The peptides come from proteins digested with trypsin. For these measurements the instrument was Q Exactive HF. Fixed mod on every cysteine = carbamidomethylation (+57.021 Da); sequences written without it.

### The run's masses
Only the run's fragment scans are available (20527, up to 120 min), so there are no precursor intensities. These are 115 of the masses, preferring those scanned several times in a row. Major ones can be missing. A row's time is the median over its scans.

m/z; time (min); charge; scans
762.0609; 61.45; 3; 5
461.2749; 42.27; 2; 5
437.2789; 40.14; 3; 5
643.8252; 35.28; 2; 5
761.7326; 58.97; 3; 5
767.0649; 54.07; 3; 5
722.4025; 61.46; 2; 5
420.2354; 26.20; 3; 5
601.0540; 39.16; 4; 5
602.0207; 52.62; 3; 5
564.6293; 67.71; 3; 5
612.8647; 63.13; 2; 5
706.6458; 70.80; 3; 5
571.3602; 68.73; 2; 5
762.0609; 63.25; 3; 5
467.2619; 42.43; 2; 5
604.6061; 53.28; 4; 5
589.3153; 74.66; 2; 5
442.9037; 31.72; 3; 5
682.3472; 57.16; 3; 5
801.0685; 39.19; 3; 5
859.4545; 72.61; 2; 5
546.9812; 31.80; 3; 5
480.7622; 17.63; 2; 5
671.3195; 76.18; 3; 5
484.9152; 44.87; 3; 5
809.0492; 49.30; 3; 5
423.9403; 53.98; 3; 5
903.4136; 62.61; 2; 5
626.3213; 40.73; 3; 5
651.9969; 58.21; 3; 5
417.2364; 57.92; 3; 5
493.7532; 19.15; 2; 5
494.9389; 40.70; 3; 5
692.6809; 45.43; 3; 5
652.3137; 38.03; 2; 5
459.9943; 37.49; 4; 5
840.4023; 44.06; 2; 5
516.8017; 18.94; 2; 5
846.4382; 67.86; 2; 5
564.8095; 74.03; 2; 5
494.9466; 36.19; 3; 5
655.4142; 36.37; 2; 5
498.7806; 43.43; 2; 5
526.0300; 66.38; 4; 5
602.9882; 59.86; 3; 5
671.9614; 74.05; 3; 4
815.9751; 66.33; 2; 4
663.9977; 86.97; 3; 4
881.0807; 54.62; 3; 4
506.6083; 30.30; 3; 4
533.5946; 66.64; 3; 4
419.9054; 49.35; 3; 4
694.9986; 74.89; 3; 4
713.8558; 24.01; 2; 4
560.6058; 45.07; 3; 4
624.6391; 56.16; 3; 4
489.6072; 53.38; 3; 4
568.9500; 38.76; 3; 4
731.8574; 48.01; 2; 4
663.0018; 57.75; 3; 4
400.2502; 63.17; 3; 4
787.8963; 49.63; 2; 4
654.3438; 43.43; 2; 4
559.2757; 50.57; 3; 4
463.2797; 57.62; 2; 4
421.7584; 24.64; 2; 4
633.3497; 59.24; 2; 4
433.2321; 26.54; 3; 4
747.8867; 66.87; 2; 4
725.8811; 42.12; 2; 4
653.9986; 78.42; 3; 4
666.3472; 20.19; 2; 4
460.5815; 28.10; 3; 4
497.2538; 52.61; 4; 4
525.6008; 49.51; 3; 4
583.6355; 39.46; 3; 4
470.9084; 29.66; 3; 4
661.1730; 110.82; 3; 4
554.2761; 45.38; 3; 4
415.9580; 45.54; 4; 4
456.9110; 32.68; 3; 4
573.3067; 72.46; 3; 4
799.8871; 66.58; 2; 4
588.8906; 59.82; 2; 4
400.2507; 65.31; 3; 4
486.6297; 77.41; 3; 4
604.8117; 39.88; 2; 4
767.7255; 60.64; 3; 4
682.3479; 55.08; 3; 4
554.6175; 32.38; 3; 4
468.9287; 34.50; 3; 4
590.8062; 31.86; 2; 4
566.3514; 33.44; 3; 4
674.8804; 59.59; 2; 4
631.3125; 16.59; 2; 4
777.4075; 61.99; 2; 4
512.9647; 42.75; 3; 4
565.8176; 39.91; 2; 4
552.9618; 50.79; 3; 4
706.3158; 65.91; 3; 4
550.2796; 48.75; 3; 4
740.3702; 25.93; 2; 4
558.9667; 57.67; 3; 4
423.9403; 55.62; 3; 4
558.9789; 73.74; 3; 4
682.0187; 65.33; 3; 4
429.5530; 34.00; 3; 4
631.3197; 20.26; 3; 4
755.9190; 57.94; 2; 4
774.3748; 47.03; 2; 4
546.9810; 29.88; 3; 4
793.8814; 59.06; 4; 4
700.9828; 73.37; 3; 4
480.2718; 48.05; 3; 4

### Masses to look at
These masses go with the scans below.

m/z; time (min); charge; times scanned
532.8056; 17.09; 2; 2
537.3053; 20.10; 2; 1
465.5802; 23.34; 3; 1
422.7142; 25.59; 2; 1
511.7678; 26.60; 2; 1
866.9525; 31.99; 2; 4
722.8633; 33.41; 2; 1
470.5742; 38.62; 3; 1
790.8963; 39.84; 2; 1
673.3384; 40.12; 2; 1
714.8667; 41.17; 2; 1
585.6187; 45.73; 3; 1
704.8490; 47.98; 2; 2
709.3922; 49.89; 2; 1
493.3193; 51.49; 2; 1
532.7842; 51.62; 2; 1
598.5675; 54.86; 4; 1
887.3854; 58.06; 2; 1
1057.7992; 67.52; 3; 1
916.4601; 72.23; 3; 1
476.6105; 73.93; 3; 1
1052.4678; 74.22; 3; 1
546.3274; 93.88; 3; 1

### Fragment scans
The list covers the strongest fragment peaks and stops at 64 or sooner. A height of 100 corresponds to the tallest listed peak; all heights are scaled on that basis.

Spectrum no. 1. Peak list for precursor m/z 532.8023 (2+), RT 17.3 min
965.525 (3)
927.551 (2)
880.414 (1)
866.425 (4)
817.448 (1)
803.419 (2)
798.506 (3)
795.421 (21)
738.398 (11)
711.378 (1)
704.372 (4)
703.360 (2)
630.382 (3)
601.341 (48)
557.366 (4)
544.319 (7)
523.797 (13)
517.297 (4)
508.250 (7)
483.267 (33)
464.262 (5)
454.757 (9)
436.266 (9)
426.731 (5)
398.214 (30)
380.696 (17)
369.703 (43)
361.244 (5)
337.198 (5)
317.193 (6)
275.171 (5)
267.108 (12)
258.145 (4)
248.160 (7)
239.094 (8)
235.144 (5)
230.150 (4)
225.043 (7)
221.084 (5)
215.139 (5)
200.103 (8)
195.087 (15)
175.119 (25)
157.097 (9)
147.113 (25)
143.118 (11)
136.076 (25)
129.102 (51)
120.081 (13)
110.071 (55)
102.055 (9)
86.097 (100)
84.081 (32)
Fragment matches: y1 +R at 175.119, y3 +AA at 317.193, y5 +NL at 544.319, y6 +G at 601.341, y7 +H at 738.398, y7^2+ at 369.703, y8 +G at 795.421, y8^2+ at 398.214, y9^2+ +I at 454.757, y10 +G at 965.525, y10^2+ at 483.267, b2 +VG at 157.097, b5 +IGH at 464.262, a2 at 129.102, a5 at 436.266, precursor-H2O^2+ at 523.797, internal GH at 195.087, imm L/I at 86.097, imm H at 110.071
Leading candidate: VGIGHGNLAAR - 99%

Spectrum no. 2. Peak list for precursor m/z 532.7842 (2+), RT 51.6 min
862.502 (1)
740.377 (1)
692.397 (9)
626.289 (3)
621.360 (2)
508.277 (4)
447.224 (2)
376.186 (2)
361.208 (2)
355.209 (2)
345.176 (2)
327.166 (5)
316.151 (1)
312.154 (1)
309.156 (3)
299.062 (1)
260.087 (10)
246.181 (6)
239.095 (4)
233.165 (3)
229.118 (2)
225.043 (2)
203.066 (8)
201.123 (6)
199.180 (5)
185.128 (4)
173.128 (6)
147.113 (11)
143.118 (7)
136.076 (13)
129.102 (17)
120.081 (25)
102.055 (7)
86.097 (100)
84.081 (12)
Fragment matches: nothing assigned
Leading candidate: no peptide assigned

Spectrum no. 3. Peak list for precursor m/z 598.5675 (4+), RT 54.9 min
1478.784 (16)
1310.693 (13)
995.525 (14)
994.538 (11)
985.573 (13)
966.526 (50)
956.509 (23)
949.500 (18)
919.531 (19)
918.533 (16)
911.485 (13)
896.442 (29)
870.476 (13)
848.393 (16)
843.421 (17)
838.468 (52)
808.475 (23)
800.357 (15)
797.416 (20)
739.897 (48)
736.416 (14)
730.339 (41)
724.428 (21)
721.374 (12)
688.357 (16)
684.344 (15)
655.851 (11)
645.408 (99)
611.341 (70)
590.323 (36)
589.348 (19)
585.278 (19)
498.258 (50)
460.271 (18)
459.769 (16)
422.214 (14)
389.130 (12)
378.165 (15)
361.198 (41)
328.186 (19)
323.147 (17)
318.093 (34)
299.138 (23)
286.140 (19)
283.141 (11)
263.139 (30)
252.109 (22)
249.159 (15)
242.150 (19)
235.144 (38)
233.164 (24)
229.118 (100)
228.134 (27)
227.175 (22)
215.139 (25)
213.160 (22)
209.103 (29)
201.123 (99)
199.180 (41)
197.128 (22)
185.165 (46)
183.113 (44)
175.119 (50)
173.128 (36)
Fragment matches: y1 +R at 175.119, y2 +W at 361.198, y3 +H at 498.258, y4 +L at 611.341, y5 +I at 724.428, y5^3+ at 242.150, y6 +N at 838.468, y7 +Q at 966.526, y11 at 1310.693, y11^2+ at 655.851, y13 +PA at 1478.784, y13^2+ at 739.897, y18^3+ at 688.357, y19^3+ +V at 721.374, b2 +LD at 229.118, b3 +V at 328.186, b5 +YV at 590.323, y7-NH3 at 949.500, a2 at 201.123, precursor^3+ at 797.416, internal IL-CO at 199.180, internal AH at 209.103, internal IL at 227.175, internal VQ at 228.134, internal VY-CO at 235.144, internal HN at 252.109, internal VY at 263.139, internal NPA at 283.141, internal AHN at 323.147, internal DVY at 378.165, internal VAHN at 422.214
Leading candidate: LDVYVAHNPAGTSVQNILHWR isolated at M+1 - 85%; else LDVYVAHN[Deamidated]PAGTSVQNILHWR - 10%

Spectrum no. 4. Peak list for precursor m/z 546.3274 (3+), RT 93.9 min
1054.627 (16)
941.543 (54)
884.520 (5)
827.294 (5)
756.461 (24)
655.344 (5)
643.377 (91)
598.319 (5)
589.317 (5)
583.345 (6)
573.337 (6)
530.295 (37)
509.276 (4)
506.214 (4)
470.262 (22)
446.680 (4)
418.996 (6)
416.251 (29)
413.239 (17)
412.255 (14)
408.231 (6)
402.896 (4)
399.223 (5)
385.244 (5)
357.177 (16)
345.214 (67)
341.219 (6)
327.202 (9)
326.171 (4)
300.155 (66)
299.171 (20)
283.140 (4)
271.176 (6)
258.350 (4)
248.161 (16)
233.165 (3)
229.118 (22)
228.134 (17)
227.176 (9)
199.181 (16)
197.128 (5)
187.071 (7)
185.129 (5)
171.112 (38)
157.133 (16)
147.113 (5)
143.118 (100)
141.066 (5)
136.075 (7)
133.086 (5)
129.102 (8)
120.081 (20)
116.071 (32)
Fragment matches: y1 +K at 147.113, y2 +T at 248.161, y3 +P at 345.214, y4 +A at 416.251, y5 +N at 530.295, y6 +L at 643.377, y7 +I at 756.461, y9 +GA at 884.520, y10 +G at 941.543, y11 +L at 1054.627, b2 +GI at 171.112, b4 +ID at 399.223, b5 +A at 470.262, b6 +I at 583.345, y1-H2O at 129.102, y2-NH3^2+ at 116.071, y3-H2O at 327.202, a2 at 143.118, internal AI-CO at 157.133, internal AI at 185.129, internal DA at 187.071, internal II-CO at 199.181, internal II at 227.176, internal LN at 228.134, internal ID at 229.118, internal NAP at 283.140, internal LNA at 299.171, internal IDA at 300.155, internal ILN at 341.219, internal AILN at 412.255, internal IIDA at 413.239
Leading candidate: GIIDAILGGAILNAPTK - 99%

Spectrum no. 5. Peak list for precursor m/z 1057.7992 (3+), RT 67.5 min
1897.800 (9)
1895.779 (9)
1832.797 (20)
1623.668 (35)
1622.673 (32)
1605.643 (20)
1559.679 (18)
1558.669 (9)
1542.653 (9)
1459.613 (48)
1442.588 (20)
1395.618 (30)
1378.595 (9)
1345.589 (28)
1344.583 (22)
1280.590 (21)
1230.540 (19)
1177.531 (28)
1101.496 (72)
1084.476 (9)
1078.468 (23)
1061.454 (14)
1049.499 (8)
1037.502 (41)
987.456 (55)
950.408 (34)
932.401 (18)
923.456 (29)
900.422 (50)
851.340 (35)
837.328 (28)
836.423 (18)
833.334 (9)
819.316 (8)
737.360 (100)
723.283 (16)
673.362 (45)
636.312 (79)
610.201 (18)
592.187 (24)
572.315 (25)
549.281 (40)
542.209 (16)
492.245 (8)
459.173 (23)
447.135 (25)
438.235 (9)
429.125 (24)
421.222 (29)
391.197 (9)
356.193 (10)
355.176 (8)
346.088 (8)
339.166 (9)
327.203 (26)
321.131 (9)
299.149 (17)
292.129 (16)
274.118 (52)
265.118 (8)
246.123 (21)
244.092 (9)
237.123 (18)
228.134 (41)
Fragment matches: y3 +M[Oxidation]VR at 421.222, y4 +Q at 549.281, y5 +S at 636.312, y6 +T at 737.360, y7 +Y at 900.422, y8 +S at 987.456, y9 +N at 1101.496, y10 +E at 1230.540, y11 +N at 1344.583, y12 +D at 1459.613, y13 +Y at 1622.673, y15 +SW at 1895.779, b4 at 459.173, b6 +TY at 723.283, b7 +Q at 851.340, b8 +V at 950.408, b9 +Q at 1078.468, b10 +V at 1177.531, y5-CH4SO at 572.315, y6-CH4SO at 673.362, y7-CH4SO at 836.423, y8-CH4SO at 923.456, y9-CH4SO at 1037.502, y9-NH3 at 1084.476, y11-CH4SO at 1280.590, y12-CH4SO at 1395.618, y12-NH3 at 1442.588, y13-CH4SO at 1558.669, y13-NH3 at 1605.643, b5-H2O at 542.209, b7-H2O at 833.334, b8-H2O at 932.401, internal QV at 228.134, internal TY-CO at 237.123, internal NE at 244.092, internal SW-CO at 246.123, internal TY at 265.118, internal SW at 274.118, internal YQ at 292.129, internal VQV at 327.203, internal DDN[Deamidated] at 346.088, internal QVQ at 356.193, internal YQV at 391.197, internal DDN[Deamidated]T at 447.135, internal TYQV at 492.245, y11 iso1 at 1345.589, y13 iso1 at 1623.668
Leading candidate: IDDN[Deamidated]TYQVQVVSWYDNENSYTSQM[Oxidation]VR - 95%

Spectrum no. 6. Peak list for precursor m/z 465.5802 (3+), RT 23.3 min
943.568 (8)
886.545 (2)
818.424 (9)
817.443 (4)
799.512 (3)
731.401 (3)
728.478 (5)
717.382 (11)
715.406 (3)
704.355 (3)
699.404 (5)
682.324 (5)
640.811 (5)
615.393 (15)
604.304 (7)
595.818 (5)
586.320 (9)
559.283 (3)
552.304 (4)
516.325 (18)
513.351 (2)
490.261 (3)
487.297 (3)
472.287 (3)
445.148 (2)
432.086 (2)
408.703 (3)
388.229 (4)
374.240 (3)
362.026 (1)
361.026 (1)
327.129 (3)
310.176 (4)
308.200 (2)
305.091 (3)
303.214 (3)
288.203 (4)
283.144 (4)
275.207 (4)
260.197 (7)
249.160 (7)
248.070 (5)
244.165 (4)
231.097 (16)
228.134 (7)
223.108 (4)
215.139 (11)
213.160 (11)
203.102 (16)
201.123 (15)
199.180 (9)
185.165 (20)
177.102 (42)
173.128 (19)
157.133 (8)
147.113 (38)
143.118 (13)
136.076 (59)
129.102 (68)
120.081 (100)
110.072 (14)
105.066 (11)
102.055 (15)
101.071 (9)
Fragment matches: y1 +K at 147.113, y2 +R at 303.214, y5 +GGV at 516.325, y6 +V at 615.393, y6^2+ at 308.200, y7 +I at 728.478, y8 +A at 799.512, y9 +S at 886.545, y10 +G at 943.568, y10^2+ at 472.287, y11^2+ +C at 552.304, y12^2+ +S at 595.818, y1-H2O at 129.102, a2 at 177.102, internal SCG at 305.091, imm F at 120.081
Leading candidate: GFSCGSAIVGGVRK - 99%

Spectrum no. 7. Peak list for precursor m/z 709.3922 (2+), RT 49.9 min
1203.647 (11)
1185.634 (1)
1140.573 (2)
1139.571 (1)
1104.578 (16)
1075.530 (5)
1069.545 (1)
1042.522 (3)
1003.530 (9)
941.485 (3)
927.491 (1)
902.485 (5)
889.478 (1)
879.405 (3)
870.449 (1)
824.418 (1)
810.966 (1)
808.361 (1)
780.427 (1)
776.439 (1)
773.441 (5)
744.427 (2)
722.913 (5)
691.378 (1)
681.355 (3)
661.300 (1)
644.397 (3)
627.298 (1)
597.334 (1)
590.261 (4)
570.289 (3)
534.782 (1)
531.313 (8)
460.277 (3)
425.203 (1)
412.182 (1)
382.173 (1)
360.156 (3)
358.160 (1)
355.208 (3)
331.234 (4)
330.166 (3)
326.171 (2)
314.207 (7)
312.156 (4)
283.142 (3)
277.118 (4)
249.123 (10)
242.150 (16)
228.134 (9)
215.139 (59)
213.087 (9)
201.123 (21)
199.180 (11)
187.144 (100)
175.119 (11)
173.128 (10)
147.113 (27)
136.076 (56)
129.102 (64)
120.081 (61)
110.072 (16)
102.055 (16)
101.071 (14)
Fragment matches: y1 +K at 147.113, y3 +IA at 331.234, y4 +E at 460.277, y5 +A at 531.313, y6 +I at 644.397, y7 +E at 773.441, y8 +E at 902.485, y9 +T at 1003.530, y10 +T at 1104.578, y11 +V at 1203.647, b2 +TI at 215.139, b3 +V at 314.207, y1-H2O at 129.102, y2-NH3 at 201.123, y11-H2O at 1185.634, b10-H2O at 1069.545, a2 at 187.144, imm E at 102.055
Leading candidate: TIVTTEEIAEIAK - 75%; else anything else - 25%

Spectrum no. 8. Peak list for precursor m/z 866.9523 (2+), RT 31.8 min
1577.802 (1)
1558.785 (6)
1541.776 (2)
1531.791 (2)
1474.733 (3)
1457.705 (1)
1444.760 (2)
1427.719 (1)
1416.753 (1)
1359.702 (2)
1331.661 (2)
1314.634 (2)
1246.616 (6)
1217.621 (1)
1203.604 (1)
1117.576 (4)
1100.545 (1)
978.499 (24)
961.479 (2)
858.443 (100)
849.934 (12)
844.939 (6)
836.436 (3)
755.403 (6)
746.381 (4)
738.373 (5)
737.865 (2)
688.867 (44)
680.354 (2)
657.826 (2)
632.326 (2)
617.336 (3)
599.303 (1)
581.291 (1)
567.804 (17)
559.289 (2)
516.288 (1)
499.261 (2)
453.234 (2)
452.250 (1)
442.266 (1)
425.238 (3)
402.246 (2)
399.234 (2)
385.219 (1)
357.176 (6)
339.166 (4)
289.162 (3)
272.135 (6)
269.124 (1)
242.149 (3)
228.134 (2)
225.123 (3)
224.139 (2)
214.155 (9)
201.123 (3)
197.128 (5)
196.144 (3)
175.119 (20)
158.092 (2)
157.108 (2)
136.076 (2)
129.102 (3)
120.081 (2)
Fragment matches: y1 +R at 175.119, y2 +N at 289.162, y3 +L at 402.246, y4 +N at 516.288, y5 +T at 617.336, y8 +PTY at 978.499, y9^2+ +R at 567.804, y10^2+ +E at 632.326, y11^2+ +I at 688.867, y12^2+ +D at 746.381, b2 +QL at 242.149, b3 +D at 357.176, b5 +IE at 599.303, b6 +R at 755.403, b10 at 1217.621, b11 +N at 1331.661, b13 +LN at 1558.785, y1-H2O at 157.108, y1-NH3 at 158.092, y2-NH3 at 272.135, y3-NH3 at 385.219, y4-NH3 at 499.261, y8-NH3 at 961.479, y9-NH3 at 1117.576, y9-NH3^2+ at 559.289, y10-NH3 at 1246.616, y11-NH3 at 1359.702, y11-NH3^2+ at 680.354, y12-NH3 at 1474.733, y12-NH3^2+ at 737.865, b2-H2O at 224.139, b2-NH3 at 225.123, b3-H2O at 339.166, b4-H2O at 452.250, b4-NH3 at 453.234, b5-H2O at 581.291, b6-NH3 at 738.373, b11-NH3 at 1314.634, b12-NH3 at 1427.719, a2 at 214.155, precursor-NH3^2+ at 858.443, internal NL at 228.134, internal IER at 399.234, imm Y at 136.076
Leading candidate: QLDIERPTYTNLNR - 99%

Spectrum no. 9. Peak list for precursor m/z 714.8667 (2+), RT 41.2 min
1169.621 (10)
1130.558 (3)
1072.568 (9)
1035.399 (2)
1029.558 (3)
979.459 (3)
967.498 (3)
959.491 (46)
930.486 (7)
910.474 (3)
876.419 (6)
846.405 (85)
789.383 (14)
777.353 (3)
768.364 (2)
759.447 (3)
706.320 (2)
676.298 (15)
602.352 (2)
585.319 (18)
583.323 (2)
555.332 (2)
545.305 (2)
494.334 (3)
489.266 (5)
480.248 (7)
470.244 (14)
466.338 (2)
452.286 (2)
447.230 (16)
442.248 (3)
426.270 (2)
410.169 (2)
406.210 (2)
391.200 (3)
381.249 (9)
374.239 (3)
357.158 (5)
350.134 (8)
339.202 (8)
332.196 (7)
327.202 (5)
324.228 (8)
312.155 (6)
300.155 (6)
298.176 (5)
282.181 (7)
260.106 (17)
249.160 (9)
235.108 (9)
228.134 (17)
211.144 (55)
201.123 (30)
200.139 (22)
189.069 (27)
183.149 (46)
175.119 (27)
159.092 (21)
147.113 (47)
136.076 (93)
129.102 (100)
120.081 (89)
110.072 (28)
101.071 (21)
Fragment matches: y1 +R at 175.119, y5 at 447.230, y7 +ND at 676.298, y8 +I at 789.383, y9 +G at 846.405, y10 +I at 959.491, y10^2+ at 480.248, y11 +L at 1072.568, y12 +P at 1169.621, y12^2+ at 585.319, b2 +MG at 189.069, b3 +A at 260.106, b4 +P at 357.158, b5 +L at 470.244, b6 +I at 583.323, a5 at 442.248, a6 at 555.332, internal APL at 282.181, internal PLI at 324.228, internal GAPL at 339.202, internal PLIG at 381.249, internal PLIGI at 494.334
Leading candidate: MGAPLIGINDSGGAR - 99%

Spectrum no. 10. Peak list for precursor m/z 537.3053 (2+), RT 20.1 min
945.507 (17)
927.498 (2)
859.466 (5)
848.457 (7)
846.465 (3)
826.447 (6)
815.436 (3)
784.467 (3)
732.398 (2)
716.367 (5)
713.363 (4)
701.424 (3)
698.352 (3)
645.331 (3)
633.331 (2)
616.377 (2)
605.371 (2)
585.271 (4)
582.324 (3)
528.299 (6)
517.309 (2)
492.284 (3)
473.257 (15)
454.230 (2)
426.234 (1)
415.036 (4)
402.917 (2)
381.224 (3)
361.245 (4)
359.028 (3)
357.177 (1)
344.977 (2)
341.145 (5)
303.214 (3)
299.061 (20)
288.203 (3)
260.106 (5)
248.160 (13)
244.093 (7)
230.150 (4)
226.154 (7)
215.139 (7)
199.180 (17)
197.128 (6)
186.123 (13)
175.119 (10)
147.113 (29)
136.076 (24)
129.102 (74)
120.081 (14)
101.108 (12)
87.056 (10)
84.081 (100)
Fragment matches: y1 +K at 147.113, y2 +T at 248.160, y3 +I at 361.245, y6 +DPK at 701.424, y7 +M[Oxidation] at 848.457, y8 +P at 945.507, y8^2+ at 473.257, b2 +KP at 226.154, b5 +M[Oxidation]DP at 585.271, b6 +K at 713.363, b7 +I at 826.447, b8 +T at 927.498, y1-H2O at 129.102, y2-H2O at 230.150, a1 at 101.108, precursor-H2O^2+ at 528.299, internal PM[Oxidation]DPKI at 698.352, imm K-NH3 at 84.081
Leading candidate: KPM[Oxidation]DPKITK - 99%

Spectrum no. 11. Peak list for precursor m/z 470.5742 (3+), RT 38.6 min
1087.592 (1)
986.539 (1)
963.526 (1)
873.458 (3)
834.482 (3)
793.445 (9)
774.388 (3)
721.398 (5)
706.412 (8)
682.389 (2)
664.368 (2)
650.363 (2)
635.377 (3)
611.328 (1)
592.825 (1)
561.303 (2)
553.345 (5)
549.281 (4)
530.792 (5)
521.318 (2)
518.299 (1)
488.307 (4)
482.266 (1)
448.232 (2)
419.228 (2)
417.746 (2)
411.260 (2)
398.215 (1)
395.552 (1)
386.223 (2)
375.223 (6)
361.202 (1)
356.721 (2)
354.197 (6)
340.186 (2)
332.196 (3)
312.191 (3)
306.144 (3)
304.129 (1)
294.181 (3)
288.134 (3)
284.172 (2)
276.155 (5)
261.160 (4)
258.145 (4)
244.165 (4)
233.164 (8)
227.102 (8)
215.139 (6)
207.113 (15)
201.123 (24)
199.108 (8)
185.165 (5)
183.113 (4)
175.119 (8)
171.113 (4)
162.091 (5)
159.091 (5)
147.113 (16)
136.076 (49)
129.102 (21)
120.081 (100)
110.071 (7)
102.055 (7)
Fragment matches: y1 +R at 175.119, y4 +AFK at 521.318, y4^2+ at 261.160, y5 +E at 650.363, y6 +A at 721.398, y6^2+ at 361.202, y7 +I at 834.482, y7^2+ at 417.746, y8 +E at 963.526, y8^2+ at 482.266, y9^2+ +P at 530.792, y9^3+ at 354.197, a1 at 102.055, internal PE-CO at 199.108, internal PE at 227.102, internal PEI at 340.186, imm F at 120.081, imm Y at 136.076
Leading candidate: EGYPEIAEAFKR - 99%

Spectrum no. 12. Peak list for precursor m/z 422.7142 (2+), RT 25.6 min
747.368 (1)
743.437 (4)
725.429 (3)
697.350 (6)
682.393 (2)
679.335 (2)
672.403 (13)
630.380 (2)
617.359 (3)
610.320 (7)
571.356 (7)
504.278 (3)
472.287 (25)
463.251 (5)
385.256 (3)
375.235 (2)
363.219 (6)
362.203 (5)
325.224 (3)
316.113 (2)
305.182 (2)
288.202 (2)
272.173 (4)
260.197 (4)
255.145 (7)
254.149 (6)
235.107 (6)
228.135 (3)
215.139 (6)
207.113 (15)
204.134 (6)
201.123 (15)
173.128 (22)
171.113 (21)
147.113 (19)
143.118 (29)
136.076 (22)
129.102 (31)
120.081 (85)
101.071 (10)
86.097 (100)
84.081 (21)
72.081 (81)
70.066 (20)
Fragment matches: y1 +K at 147.113, y2 +G at 204.134, y3 +T at 305.182, y4 +G at 362.203, y5 +T at 463.251, y6 +F at 610.320, y7 +S at 697.350, b2 +FS at 235.107, y1-H2O at 129.102, y7-H2O at 679.335, a2 at 207.113, imm K-NH3 at 84.081, imm F at 120.081
Leading candidate: FSFTGTGK - 99%

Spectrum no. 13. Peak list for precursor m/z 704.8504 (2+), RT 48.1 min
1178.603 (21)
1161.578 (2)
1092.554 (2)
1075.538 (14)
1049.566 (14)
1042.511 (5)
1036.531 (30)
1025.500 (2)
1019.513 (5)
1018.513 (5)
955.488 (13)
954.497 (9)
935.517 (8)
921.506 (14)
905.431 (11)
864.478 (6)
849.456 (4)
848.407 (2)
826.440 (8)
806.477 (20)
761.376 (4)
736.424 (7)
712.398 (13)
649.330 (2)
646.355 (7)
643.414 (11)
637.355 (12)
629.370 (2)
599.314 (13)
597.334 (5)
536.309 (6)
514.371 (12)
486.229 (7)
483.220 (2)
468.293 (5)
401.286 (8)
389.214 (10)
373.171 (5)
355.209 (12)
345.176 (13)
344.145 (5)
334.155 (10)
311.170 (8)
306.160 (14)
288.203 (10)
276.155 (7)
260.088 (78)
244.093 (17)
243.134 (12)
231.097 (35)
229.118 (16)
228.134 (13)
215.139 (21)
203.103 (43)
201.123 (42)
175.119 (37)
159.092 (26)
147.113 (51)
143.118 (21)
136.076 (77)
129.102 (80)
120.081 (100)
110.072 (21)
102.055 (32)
Fragment matches: y1 +K at 147.113, y2 +E at 276.155, y4 +FL at 536.309, y5 +T at 637.355, y6 +V at 736.424, y8 +GA at 864.478, y9 +G at 921.506, y10 +D at 1036.531, b3 +SGD at 260.088, b4 +I at 373.171, y1-H2O at 129.102, y10-H2O at 1018.513, y10-NH3 at 1019.513, a4 at 345.176, internal GAV at 228.134, internal DID at 344.145, imm E at 102.055, imm F at 120.081
Leading candidate: SGDIDGGAVTFLEK - 99%

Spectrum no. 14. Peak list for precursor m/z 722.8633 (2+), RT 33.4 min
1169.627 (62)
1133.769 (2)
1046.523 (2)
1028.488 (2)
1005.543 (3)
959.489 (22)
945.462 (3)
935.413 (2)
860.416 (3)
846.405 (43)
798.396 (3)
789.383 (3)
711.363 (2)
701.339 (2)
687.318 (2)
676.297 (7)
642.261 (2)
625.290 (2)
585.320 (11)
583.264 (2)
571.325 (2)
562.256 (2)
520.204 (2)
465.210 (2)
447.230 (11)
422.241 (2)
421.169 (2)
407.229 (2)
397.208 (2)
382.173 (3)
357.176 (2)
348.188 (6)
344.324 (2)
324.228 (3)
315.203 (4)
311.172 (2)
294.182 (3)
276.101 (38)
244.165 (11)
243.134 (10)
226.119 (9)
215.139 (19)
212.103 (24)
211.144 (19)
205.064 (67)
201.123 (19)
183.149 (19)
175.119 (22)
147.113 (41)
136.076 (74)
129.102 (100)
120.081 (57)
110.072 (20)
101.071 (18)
Relative to scan 9, this peptide measures about 15.99 Da heavier. Shared peaks include that scan's y1, y5, y7, y8, y9, y10, y12 and y12^2+. Shifted by that mass: scan 9's b2 to 205.064, b3 to 276.101.
Fragment matches: y1 +R at 175.119, y5 at 447.230, y6 +D at 562.256, y7 +N at 676.297, y8 +I at 789.383, y9 +G at 846.405, y10 +I at 959.489, y12 +PL at 1169.627, y12^2+ at 585.320, b2 +M[Oxidation]G at 205.064, b3 +A at 276.101, b3-CH4SO at 212.103, b5-CH4SO at 422.241, internal GAP at 226.119, internal PLI at 324.228
Leading candidate: M[Oxidation]GAPLIGINDSGGAR - 99%

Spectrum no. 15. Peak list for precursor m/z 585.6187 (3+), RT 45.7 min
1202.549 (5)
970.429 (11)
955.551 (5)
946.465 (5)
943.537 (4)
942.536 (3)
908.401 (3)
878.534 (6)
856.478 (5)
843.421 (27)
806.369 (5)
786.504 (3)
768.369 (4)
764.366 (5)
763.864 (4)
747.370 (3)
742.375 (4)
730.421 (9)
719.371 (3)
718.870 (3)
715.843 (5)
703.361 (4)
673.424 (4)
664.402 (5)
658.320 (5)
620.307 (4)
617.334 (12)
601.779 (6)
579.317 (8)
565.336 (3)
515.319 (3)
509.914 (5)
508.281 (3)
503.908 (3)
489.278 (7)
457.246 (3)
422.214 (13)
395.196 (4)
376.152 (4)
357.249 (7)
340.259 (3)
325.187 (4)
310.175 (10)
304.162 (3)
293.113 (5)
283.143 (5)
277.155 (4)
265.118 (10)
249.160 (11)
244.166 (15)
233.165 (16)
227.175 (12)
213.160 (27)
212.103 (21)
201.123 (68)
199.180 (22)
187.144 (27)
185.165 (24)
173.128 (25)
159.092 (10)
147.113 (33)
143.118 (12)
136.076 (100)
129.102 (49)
Fragment matches: y1 +K at 147.113, y2 +Y at 310.175, y3 +F at 457.246, y4 +Y at 620.307, y6 +AD at 806.369, y10 at 1202.549, y10^2+ at 601.779, y11^2+ +I at 658.320, y13^2+ +PN at 763.864, y1-H2O at 129.102, a2 at 201.123, internal IPN at 325.187, imm Y at 136.076, y13^2+ iso1 at 764.366
Leading candidate: DIPNIGTTHADYFYK - 99%

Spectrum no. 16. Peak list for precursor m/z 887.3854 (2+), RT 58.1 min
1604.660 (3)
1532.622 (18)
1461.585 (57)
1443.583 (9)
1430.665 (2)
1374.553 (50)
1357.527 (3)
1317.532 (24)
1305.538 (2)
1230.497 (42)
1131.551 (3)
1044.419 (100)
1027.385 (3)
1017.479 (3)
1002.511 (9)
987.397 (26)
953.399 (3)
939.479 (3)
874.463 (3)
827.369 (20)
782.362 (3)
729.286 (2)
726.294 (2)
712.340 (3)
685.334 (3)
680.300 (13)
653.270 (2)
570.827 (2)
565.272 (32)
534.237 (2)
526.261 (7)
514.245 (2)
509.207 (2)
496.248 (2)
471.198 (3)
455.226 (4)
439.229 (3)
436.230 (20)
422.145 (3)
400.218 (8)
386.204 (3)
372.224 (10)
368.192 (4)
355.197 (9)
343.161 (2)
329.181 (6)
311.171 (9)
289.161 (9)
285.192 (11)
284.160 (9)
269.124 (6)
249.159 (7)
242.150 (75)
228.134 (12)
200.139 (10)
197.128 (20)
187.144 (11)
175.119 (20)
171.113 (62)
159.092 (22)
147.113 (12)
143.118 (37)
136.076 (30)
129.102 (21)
Fragment matches: y1 +R at 175.119, y2 +N at 289.161, y3 +F at 436.230, y4 +E at 565.272, y5 +D at 680.300, y6 +F at 827.369, y7 +C at 987.397, y8 +G at 1044.419, y9 +W at 1230.497, y10 +S at 1317.532, y11 +G at 1374.553, y12 +S at 1461.585, y13 +A at 1532.622, b2 +GL at 171.113, b3 +A at 242.150, b5 +AS at 400.218, y8-NH3 at 1027.385, y11-NH3 at 1357.527, y12-H2O at 1443.583, b6-H2O at 439.229, b7-H2O at 526.261, b8-H2O at 712.340, a2 at 143.118, a5 at 372.224, imm W at 159.092
Leading candidate: GLAASGSWGCFDEFNR - 99%

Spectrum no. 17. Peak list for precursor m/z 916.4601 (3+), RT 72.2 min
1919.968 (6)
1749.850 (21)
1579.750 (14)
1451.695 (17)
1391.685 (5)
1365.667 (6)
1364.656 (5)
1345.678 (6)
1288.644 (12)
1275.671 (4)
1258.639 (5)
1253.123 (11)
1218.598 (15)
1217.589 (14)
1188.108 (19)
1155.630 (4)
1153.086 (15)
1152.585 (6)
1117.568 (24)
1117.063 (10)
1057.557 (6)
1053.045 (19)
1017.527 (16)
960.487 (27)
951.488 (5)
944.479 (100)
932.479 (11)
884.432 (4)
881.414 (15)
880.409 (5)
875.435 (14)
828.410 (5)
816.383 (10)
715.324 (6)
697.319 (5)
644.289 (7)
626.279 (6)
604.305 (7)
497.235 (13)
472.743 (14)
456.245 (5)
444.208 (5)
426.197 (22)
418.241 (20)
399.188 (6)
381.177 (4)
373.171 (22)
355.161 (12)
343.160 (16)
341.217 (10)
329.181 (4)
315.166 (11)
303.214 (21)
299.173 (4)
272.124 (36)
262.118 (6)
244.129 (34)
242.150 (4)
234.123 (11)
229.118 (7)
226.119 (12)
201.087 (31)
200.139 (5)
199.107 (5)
Fragment matches: y2 +RK at 303.214, y3 +D at 418.241, y5 +AD at 604.305, y9 at 944.479, y9^2+ at 472.743, y10 +I at 1057.557, y11 +C at 1217.589, y12 +F at 1364.656, y13 +S at 1451.695, y14 +Q at 1579.750, y16 +GL at 1749.850, y16^2+ at 875.435, y18 +GI at 1919.968, y18^2+ at 960.487, y21^2+ +EAI at 1117.063, y22^2+ +A at 1152.585, y23^2+ +A at 1188.108, b3 +TAA at 244.129, b4 +E at 373.171, b5 +A at 444.208, b7 +AE at 644.289, b8 +A at 715.324, b9 +I at 828.410, y18-H2O^2+ at 951.488, b3-H2O at 226.119, b4-H2O at 355.161, b5-H2O at 426.197, b6-H2O at 497.235, b7-H2O at 626.279, b8-H2O at 697.319, internal AE at 201.087, internal LQ at 242.150, internal AAE at 272.124, internal GLQ at 299.173, internal GSVA at 315.166, internal LQS at 329.181, internal IGIG at 341.217, internal AAEA at 343.160, y21^2+ iso1 at 1117.568, y22^2+ iso1 at 1153.086, y11 iso1 at 1218.598, y12 iso1 at 1365.667
Leading candidate: TAAEAAEAIGIGLQSFCIPGSVADDRK - 99%

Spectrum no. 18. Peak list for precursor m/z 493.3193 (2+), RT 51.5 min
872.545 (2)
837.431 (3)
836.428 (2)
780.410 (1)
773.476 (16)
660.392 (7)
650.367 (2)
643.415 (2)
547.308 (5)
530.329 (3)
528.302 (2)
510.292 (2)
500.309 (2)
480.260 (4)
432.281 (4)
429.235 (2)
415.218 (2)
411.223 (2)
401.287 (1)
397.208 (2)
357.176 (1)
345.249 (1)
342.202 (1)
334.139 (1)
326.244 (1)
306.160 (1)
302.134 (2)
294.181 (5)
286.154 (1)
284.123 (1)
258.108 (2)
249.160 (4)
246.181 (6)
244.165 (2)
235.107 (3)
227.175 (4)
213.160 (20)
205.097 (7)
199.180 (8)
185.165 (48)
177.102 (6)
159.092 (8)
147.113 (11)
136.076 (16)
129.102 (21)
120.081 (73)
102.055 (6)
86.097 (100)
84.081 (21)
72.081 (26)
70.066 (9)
Fragment matches: y1 +K at 147.113, y2 +V at 246.181, y3 +V at 345.249, y4 +S at 432.281, y5 +D at 547.308, y6 +L at 660.392, y7 +L at 773.476, y8 +V at 872.545, b2 +LV at 213.160, b3 +L at 326.244, y1-H2O at 129.102, a2 at 185.165, internal LL-CO at 199.180, internal LL at 227.175, internal DSV-H2O at 284.123, internal DSV at 302.134, internal LLD at 342.202, internal LDSV at 415.218, internal LLDS at 429.235, imm V at 72.081, imm K-NH3 at 84.081, imm L/I at 86.097
Leading candidate: LVLLDSVVK - 99%
Further peaks fit a co-eluting peptide: FGEAVWFK (2+), giving b2 at 205.097, y2 at 294.181, b3 at 334.139, y3 at 480.260, y5 at 650.367, y7 at 836.428

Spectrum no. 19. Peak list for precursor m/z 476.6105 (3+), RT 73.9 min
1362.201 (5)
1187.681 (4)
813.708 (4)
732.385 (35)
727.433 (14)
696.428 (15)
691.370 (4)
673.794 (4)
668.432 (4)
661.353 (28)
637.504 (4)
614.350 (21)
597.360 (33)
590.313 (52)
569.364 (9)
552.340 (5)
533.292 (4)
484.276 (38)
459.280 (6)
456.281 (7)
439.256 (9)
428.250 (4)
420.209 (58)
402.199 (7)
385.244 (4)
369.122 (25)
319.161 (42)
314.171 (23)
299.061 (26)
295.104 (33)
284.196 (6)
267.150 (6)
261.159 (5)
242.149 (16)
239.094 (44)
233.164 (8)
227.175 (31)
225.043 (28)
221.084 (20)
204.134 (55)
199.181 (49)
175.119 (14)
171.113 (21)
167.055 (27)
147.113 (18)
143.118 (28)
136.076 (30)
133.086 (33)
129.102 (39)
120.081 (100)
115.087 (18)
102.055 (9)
Fragment matches: y1 +K at 147.113, y2 +G at 204.134, y3 +N[Deamidated] at 319.161, y4 +T at 420.209, y5 +L at 533.292, y5^2+ at 267.150, y6 +G at 590.313, y7 +A at 661.353, y8 +A at 732.385, b2 +IG at 171.113, b7 at 696.428, y1-H2O at 129.102, y4-H2O at 402.199, a2 at 143.118, a7 at 668.432, internal AGL at 242.149, internal AEL at 314.171, imm E at 102.055
Leading candidate: IGVAELIAAGLTN[Deamidated]GK - 98%

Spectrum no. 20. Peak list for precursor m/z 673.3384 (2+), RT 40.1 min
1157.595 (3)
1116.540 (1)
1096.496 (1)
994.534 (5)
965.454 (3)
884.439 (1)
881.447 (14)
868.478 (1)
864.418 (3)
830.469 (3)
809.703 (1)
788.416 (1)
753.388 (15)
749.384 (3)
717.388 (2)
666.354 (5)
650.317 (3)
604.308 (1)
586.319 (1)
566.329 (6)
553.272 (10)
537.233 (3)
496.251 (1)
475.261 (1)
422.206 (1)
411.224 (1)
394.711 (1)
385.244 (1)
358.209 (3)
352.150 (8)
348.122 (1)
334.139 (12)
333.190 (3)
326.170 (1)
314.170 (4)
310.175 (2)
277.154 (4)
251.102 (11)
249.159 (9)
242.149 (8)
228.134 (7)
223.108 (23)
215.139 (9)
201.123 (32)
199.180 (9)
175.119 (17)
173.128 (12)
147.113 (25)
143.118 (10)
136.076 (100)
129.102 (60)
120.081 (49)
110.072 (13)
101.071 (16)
Fragment matches: y1 +R at 175.119, y3 +SA at 333.190, y4 +Y at 496.251, y5 +G at 553.272, y6 +L at 666.354, y7 +S at 753.388, y8 +Q at 881.447, y9 +L at 994.534, y10 +Y at 1157.595, b3 +TSY at 352.150, y8-NH3 at 864.418, b3-H2O at 334.139, imm Q at 101.071, imm Y at 136.076
Leading candidate: TSYLQSLGYSAR - 90%

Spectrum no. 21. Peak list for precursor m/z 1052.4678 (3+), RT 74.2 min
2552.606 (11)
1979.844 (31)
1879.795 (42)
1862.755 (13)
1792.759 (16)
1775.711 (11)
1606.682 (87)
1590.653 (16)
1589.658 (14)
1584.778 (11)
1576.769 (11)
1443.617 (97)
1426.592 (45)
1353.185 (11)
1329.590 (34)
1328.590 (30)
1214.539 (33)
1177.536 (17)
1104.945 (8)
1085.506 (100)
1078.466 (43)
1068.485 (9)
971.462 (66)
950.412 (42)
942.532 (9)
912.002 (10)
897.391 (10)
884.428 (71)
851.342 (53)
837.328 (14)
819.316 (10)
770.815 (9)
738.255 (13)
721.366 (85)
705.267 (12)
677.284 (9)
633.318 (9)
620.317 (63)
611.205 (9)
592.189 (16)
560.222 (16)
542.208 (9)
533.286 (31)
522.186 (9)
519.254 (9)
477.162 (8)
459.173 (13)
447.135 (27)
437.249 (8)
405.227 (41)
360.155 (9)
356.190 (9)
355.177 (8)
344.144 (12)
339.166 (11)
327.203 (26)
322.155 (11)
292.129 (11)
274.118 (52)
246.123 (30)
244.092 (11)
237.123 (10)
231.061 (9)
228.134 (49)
Relative to scan 5, the neutral mass is about 15.99 Da lighter. The peaks in common include that scan's b4, b7, b8, b9 and b10. Moved by the same mass: scan 5's y3 to 405.227, y4 to 533.286, y5 to 620.317, y6 to 721.366, y7 to 884.428.
Fragment matches: y3 +MVR at 405.227, y4 +Q at 533.286, y5 +S at 620.317, y6 +T at 721.366, y7 +Y at 884.428, y8 +S at 971.462, y9 +N at 1085.506, y10 +E at 1214.539, y11 +N at 1328.590, y12 +D at 1443.617, y13 +Y at 1606.682, y14 +W at 1792.759, y15 +S at 1879.795, b3 +IDD at 344.144, b4 +N[Deamidated] at 459.173, b5 +T at 560.222, b7 +YQ at 851.342, b8 +V at 950.412, b9 +Q at 1078.466, b10 +V at 1177.536, y9-NH3 at 1068.485, y12-NH3 at 1426.592, y13-NH3 at 1589.658, y15-NH3 at 1862.755, b5-H2O at 542.208, b6-H2O at 705.267, internal QV at 228.134, internal DD at 231.061, internal NE at 244.092, internal SW-CO at 246.123, internal SW at 274.118, internal YQ at 292.129, internal VQV at 327.203, internal QVQ at 356.190, internal DDN[Deamidated]T at 447.135, internal YQVQ at 519.254, internal YDNE at 522.186, y11 iso1 at 1329.590, y13-NH3 iso1 at 1590.653
Leading candidate: IDDN[Deamidated]TYQVQVVSWYDNENSYTSQMVR - 98%

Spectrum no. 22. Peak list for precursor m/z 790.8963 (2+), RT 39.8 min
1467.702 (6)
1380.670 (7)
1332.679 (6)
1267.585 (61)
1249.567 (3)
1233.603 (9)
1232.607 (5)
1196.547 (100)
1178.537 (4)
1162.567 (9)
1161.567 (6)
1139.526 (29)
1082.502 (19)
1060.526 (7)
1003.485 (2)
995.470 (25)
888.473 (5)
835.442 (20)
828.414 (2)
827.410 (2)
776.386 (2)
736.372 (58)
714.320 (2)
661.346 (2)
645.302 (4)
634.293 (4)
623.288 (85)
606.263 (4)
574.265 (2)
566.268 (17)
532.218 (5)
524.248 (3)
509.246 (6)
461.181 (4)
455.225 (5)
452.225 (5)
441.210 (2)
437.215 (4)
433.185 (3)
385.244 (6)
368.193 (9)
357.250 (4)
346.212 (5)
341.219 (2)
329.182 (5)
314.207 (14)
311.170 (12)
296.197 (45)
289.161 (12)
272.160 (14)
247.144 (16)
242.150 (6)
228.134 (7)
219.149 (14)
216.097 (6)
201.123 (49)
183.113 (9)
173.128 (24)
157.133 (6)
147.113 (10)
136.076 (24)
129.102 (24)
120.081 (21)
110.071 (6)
Fragment matches: y3 +GGR at 289.161, y4 +Y at 452.225, y5 +G at 509.246, y6 +G at 566.268, y7 +G at 623.288, y8 +I at 736.372, y9 +V at 835.442, y10 +C at 995.470, y11 +S at 1082.502, y12 +G at 1139.526, y13 +G at 1196.547, y14 +A at 1267.585, y14^2+ at 634.293, y15 +I at 1380.670, y16 +S at 1467.702, b2 +IS at 201.123, b3 +I at 314.207, b4 +A at 385.244, y7-NH3 at 606.263, y13-H2O at 1178.537, y14-H2O at 1249.567, b2-H2O at 183.113, b3-H2O at 296.197, b9-H2O at 827.410, a2 at 173.128, a4 at 357.250, internal IGG at 228.134, internal IAG at 242.150, internal SIA at 272.160, internal SIAG at 329.182, imm Y at 136.076
Leading candidate: ISIAGGSCVIGGGYGGR - 99%

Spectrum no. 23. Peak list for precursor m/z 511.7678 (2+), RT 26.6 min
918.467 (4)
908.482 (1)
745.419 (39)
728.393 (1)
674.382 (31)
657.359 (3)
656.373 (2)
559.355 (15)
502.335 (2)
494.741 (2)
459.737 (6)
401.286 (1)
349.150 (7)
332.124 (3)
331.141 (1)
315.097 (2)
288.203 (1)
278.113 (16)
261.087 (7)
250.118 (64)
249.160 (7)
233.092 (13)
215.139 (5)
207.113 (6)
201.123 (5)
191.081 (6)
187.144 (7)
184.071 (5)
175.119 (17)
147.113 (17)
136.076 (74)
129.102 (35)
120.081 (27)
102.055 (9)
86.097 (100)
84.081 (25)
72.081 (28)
Fragment matches: y1 +R at 175.119, y2 +L at 288.203, y3 +I at 401.286, y4 +T at 502.335, y5 +G at 559.355, y6 +N[Deamidated] at 674.382, y7 +A at 745.419, y8 +Y at 908.482, b2 +NY at 278.113, b3 +A at 349.150, y6-H2O at 656.373, y6-NH3 at 657.359, y7-NH3 at 728.393, b2-NH3 at 261.087, b3-H2O at 331.141, b3-NH3 at 332.124, a2 at 250.118, internal TI-CO at 187.144, internal TI at 215.139, imm L/I at 86.097, imm Y at 136.076
Leading candidate: NYAN[Deamidated]GTILR - 99%

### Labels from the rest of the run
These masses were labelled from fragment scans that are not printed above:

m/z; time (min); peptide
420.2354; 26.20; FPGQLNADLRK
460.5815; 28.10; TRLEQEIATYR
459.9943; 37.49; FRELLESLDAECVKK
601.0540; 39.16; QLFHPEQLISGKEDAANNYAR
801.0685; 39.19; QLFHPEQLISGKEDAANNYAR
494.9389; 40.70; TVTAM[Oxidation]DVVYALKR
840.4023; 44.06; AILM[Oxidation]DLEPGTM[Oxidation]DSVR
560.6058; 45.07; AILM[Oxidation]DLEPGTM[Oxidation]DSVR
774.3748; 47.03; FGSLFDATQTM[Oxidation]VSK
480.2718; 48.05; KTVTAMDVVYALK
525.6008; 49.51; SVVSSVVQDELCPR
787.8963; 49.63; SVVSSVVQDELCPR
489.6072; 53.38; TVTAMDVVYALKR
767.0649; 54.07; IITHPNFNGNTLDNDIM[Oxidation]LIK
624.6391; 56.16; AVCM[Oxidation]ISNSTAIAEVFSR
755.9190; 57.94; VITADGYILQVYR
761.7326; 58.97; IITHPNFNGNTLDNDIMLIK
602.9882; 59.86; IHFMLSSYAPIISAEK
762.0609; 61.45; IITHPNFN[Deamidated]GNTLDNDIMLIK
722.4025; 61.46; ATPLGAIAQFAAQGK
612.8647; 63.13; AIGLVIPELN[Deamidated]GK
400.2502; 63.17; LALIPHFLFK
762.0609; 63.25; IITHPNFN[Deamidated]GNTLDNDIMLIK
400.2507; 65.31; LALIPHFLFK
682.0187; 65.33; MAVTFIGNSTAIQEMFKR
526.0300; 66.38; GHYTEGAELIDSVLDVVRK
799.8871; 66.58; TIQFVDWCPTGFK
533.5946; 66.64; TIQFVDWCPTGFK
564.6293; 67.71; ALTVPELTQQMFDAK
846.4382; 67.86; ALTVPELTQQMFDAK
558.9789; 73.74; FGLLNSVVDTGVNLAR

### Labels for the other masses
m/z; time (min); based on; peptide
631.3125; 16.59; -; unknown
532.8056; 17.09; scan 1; VGIGHGNLAAR
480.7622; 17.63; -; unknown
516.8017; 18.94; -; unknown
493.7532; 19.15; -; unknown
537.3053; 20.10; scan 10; KPM[Oxidation]DPKITK
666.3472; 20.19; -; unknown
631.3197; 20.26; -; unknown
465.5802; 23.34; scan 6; GFSCGSAIVGGVRK
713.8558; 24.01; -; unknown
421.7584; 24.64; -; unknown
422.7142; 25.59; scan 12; FSFTGTGK
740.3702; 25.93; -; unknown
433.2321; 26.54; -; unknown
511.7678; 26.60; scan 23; NYAN[Deamidated]GTILR
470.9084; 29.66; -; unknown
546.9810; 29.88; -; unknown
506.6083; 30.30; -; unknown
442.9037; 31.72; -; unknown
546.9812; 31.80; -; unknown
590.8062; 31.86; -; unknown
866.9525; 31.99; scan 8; QLDIERPTYTNLNR
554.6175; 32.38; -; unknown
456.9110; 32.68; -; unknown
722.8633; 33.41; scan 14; M[Oxidation]GAPLIGINDSGGAR
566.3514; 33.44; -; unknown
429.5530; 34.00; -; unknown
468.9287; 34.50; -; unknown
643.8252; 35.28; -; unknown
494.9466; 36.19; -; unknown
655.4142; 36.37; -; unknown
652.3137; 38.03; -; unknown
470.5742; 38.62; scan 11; EGYPEIAEAFKR
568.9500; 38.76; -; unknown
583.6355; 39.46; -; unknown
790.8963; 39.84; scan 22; ISIAGGSCVIGGGYGGR
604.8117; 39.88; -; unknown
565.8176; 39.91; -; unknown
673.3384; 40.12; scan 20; TSYLQSLGYSAR
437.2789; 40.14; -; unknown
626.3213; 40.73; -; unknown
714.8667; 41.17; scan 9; MGAPLIGINDSGGAR
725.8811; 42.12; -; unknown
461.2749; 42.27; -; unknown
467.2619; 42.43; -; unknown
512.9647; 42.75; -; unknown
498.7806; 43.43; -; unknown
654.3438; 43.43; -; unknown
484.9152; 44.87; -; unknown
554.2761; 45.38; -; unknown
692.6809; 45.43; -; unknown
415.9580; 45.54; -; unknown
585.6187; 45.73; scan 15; DIPNIGTTHADYFYK
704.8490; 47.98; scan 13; SGDIDGGAVTFLEK
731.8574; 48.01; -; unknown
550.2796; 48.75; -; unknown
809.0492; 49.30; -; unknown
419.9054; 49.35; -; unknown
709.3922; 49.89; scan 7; TIVTTEEIAEIAK (uncertain)
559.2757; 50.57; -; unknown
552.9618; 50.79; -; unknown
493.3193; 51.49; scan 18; LVLLDSVVK
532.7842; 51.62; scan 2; unknown
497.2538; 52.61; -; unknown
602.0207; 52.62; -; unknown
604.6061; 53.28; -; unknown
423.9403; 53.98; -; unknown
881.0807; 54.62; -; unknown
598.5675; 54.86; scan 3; LDVYVAHNPAGTSVQNILHWR isolated at M+1
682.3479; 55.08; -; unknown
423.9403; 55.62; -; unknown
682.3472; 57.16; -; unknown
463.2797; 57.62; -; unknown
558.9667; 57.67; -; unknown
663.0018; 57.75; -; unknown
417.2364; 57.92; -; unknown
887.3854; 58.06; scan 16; GLAASGSWGCFDEFNR
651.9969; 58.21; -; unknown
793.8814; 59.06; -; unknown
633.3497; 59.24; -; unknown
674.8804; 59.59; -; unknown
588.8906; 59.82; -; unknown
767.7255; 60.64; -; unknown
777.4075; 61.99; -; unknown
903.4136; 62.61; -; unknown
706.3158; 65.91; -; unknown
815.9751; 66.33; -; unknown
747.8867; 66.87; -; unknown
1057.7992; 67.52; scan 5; IDDN[Deamidated]TYQVQVVSWYDNENSYTSQM[Oxidation]VR
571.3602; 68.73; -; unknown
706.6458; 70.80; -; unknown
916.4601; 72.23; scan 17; TAAEAAEAIGIGLQSFCIPGSVADDRK
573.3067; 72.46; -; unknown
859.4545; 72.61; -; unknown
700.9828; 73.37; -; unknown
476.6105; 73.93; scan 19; IGVAELIAAGLTN[Deamidated]GK
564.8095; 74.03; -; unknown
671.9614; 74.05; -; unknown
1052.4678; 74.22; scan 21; IDDN[Deamidated]TYQVQVVSWYDNENSYTSQMVR
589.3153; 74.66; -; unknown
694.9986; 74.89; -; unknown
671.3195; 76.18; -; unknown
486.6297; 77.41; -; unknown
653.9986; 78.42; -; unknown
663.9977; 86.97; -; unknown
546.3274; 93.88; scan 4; GIIDAILGGAILNAPTK
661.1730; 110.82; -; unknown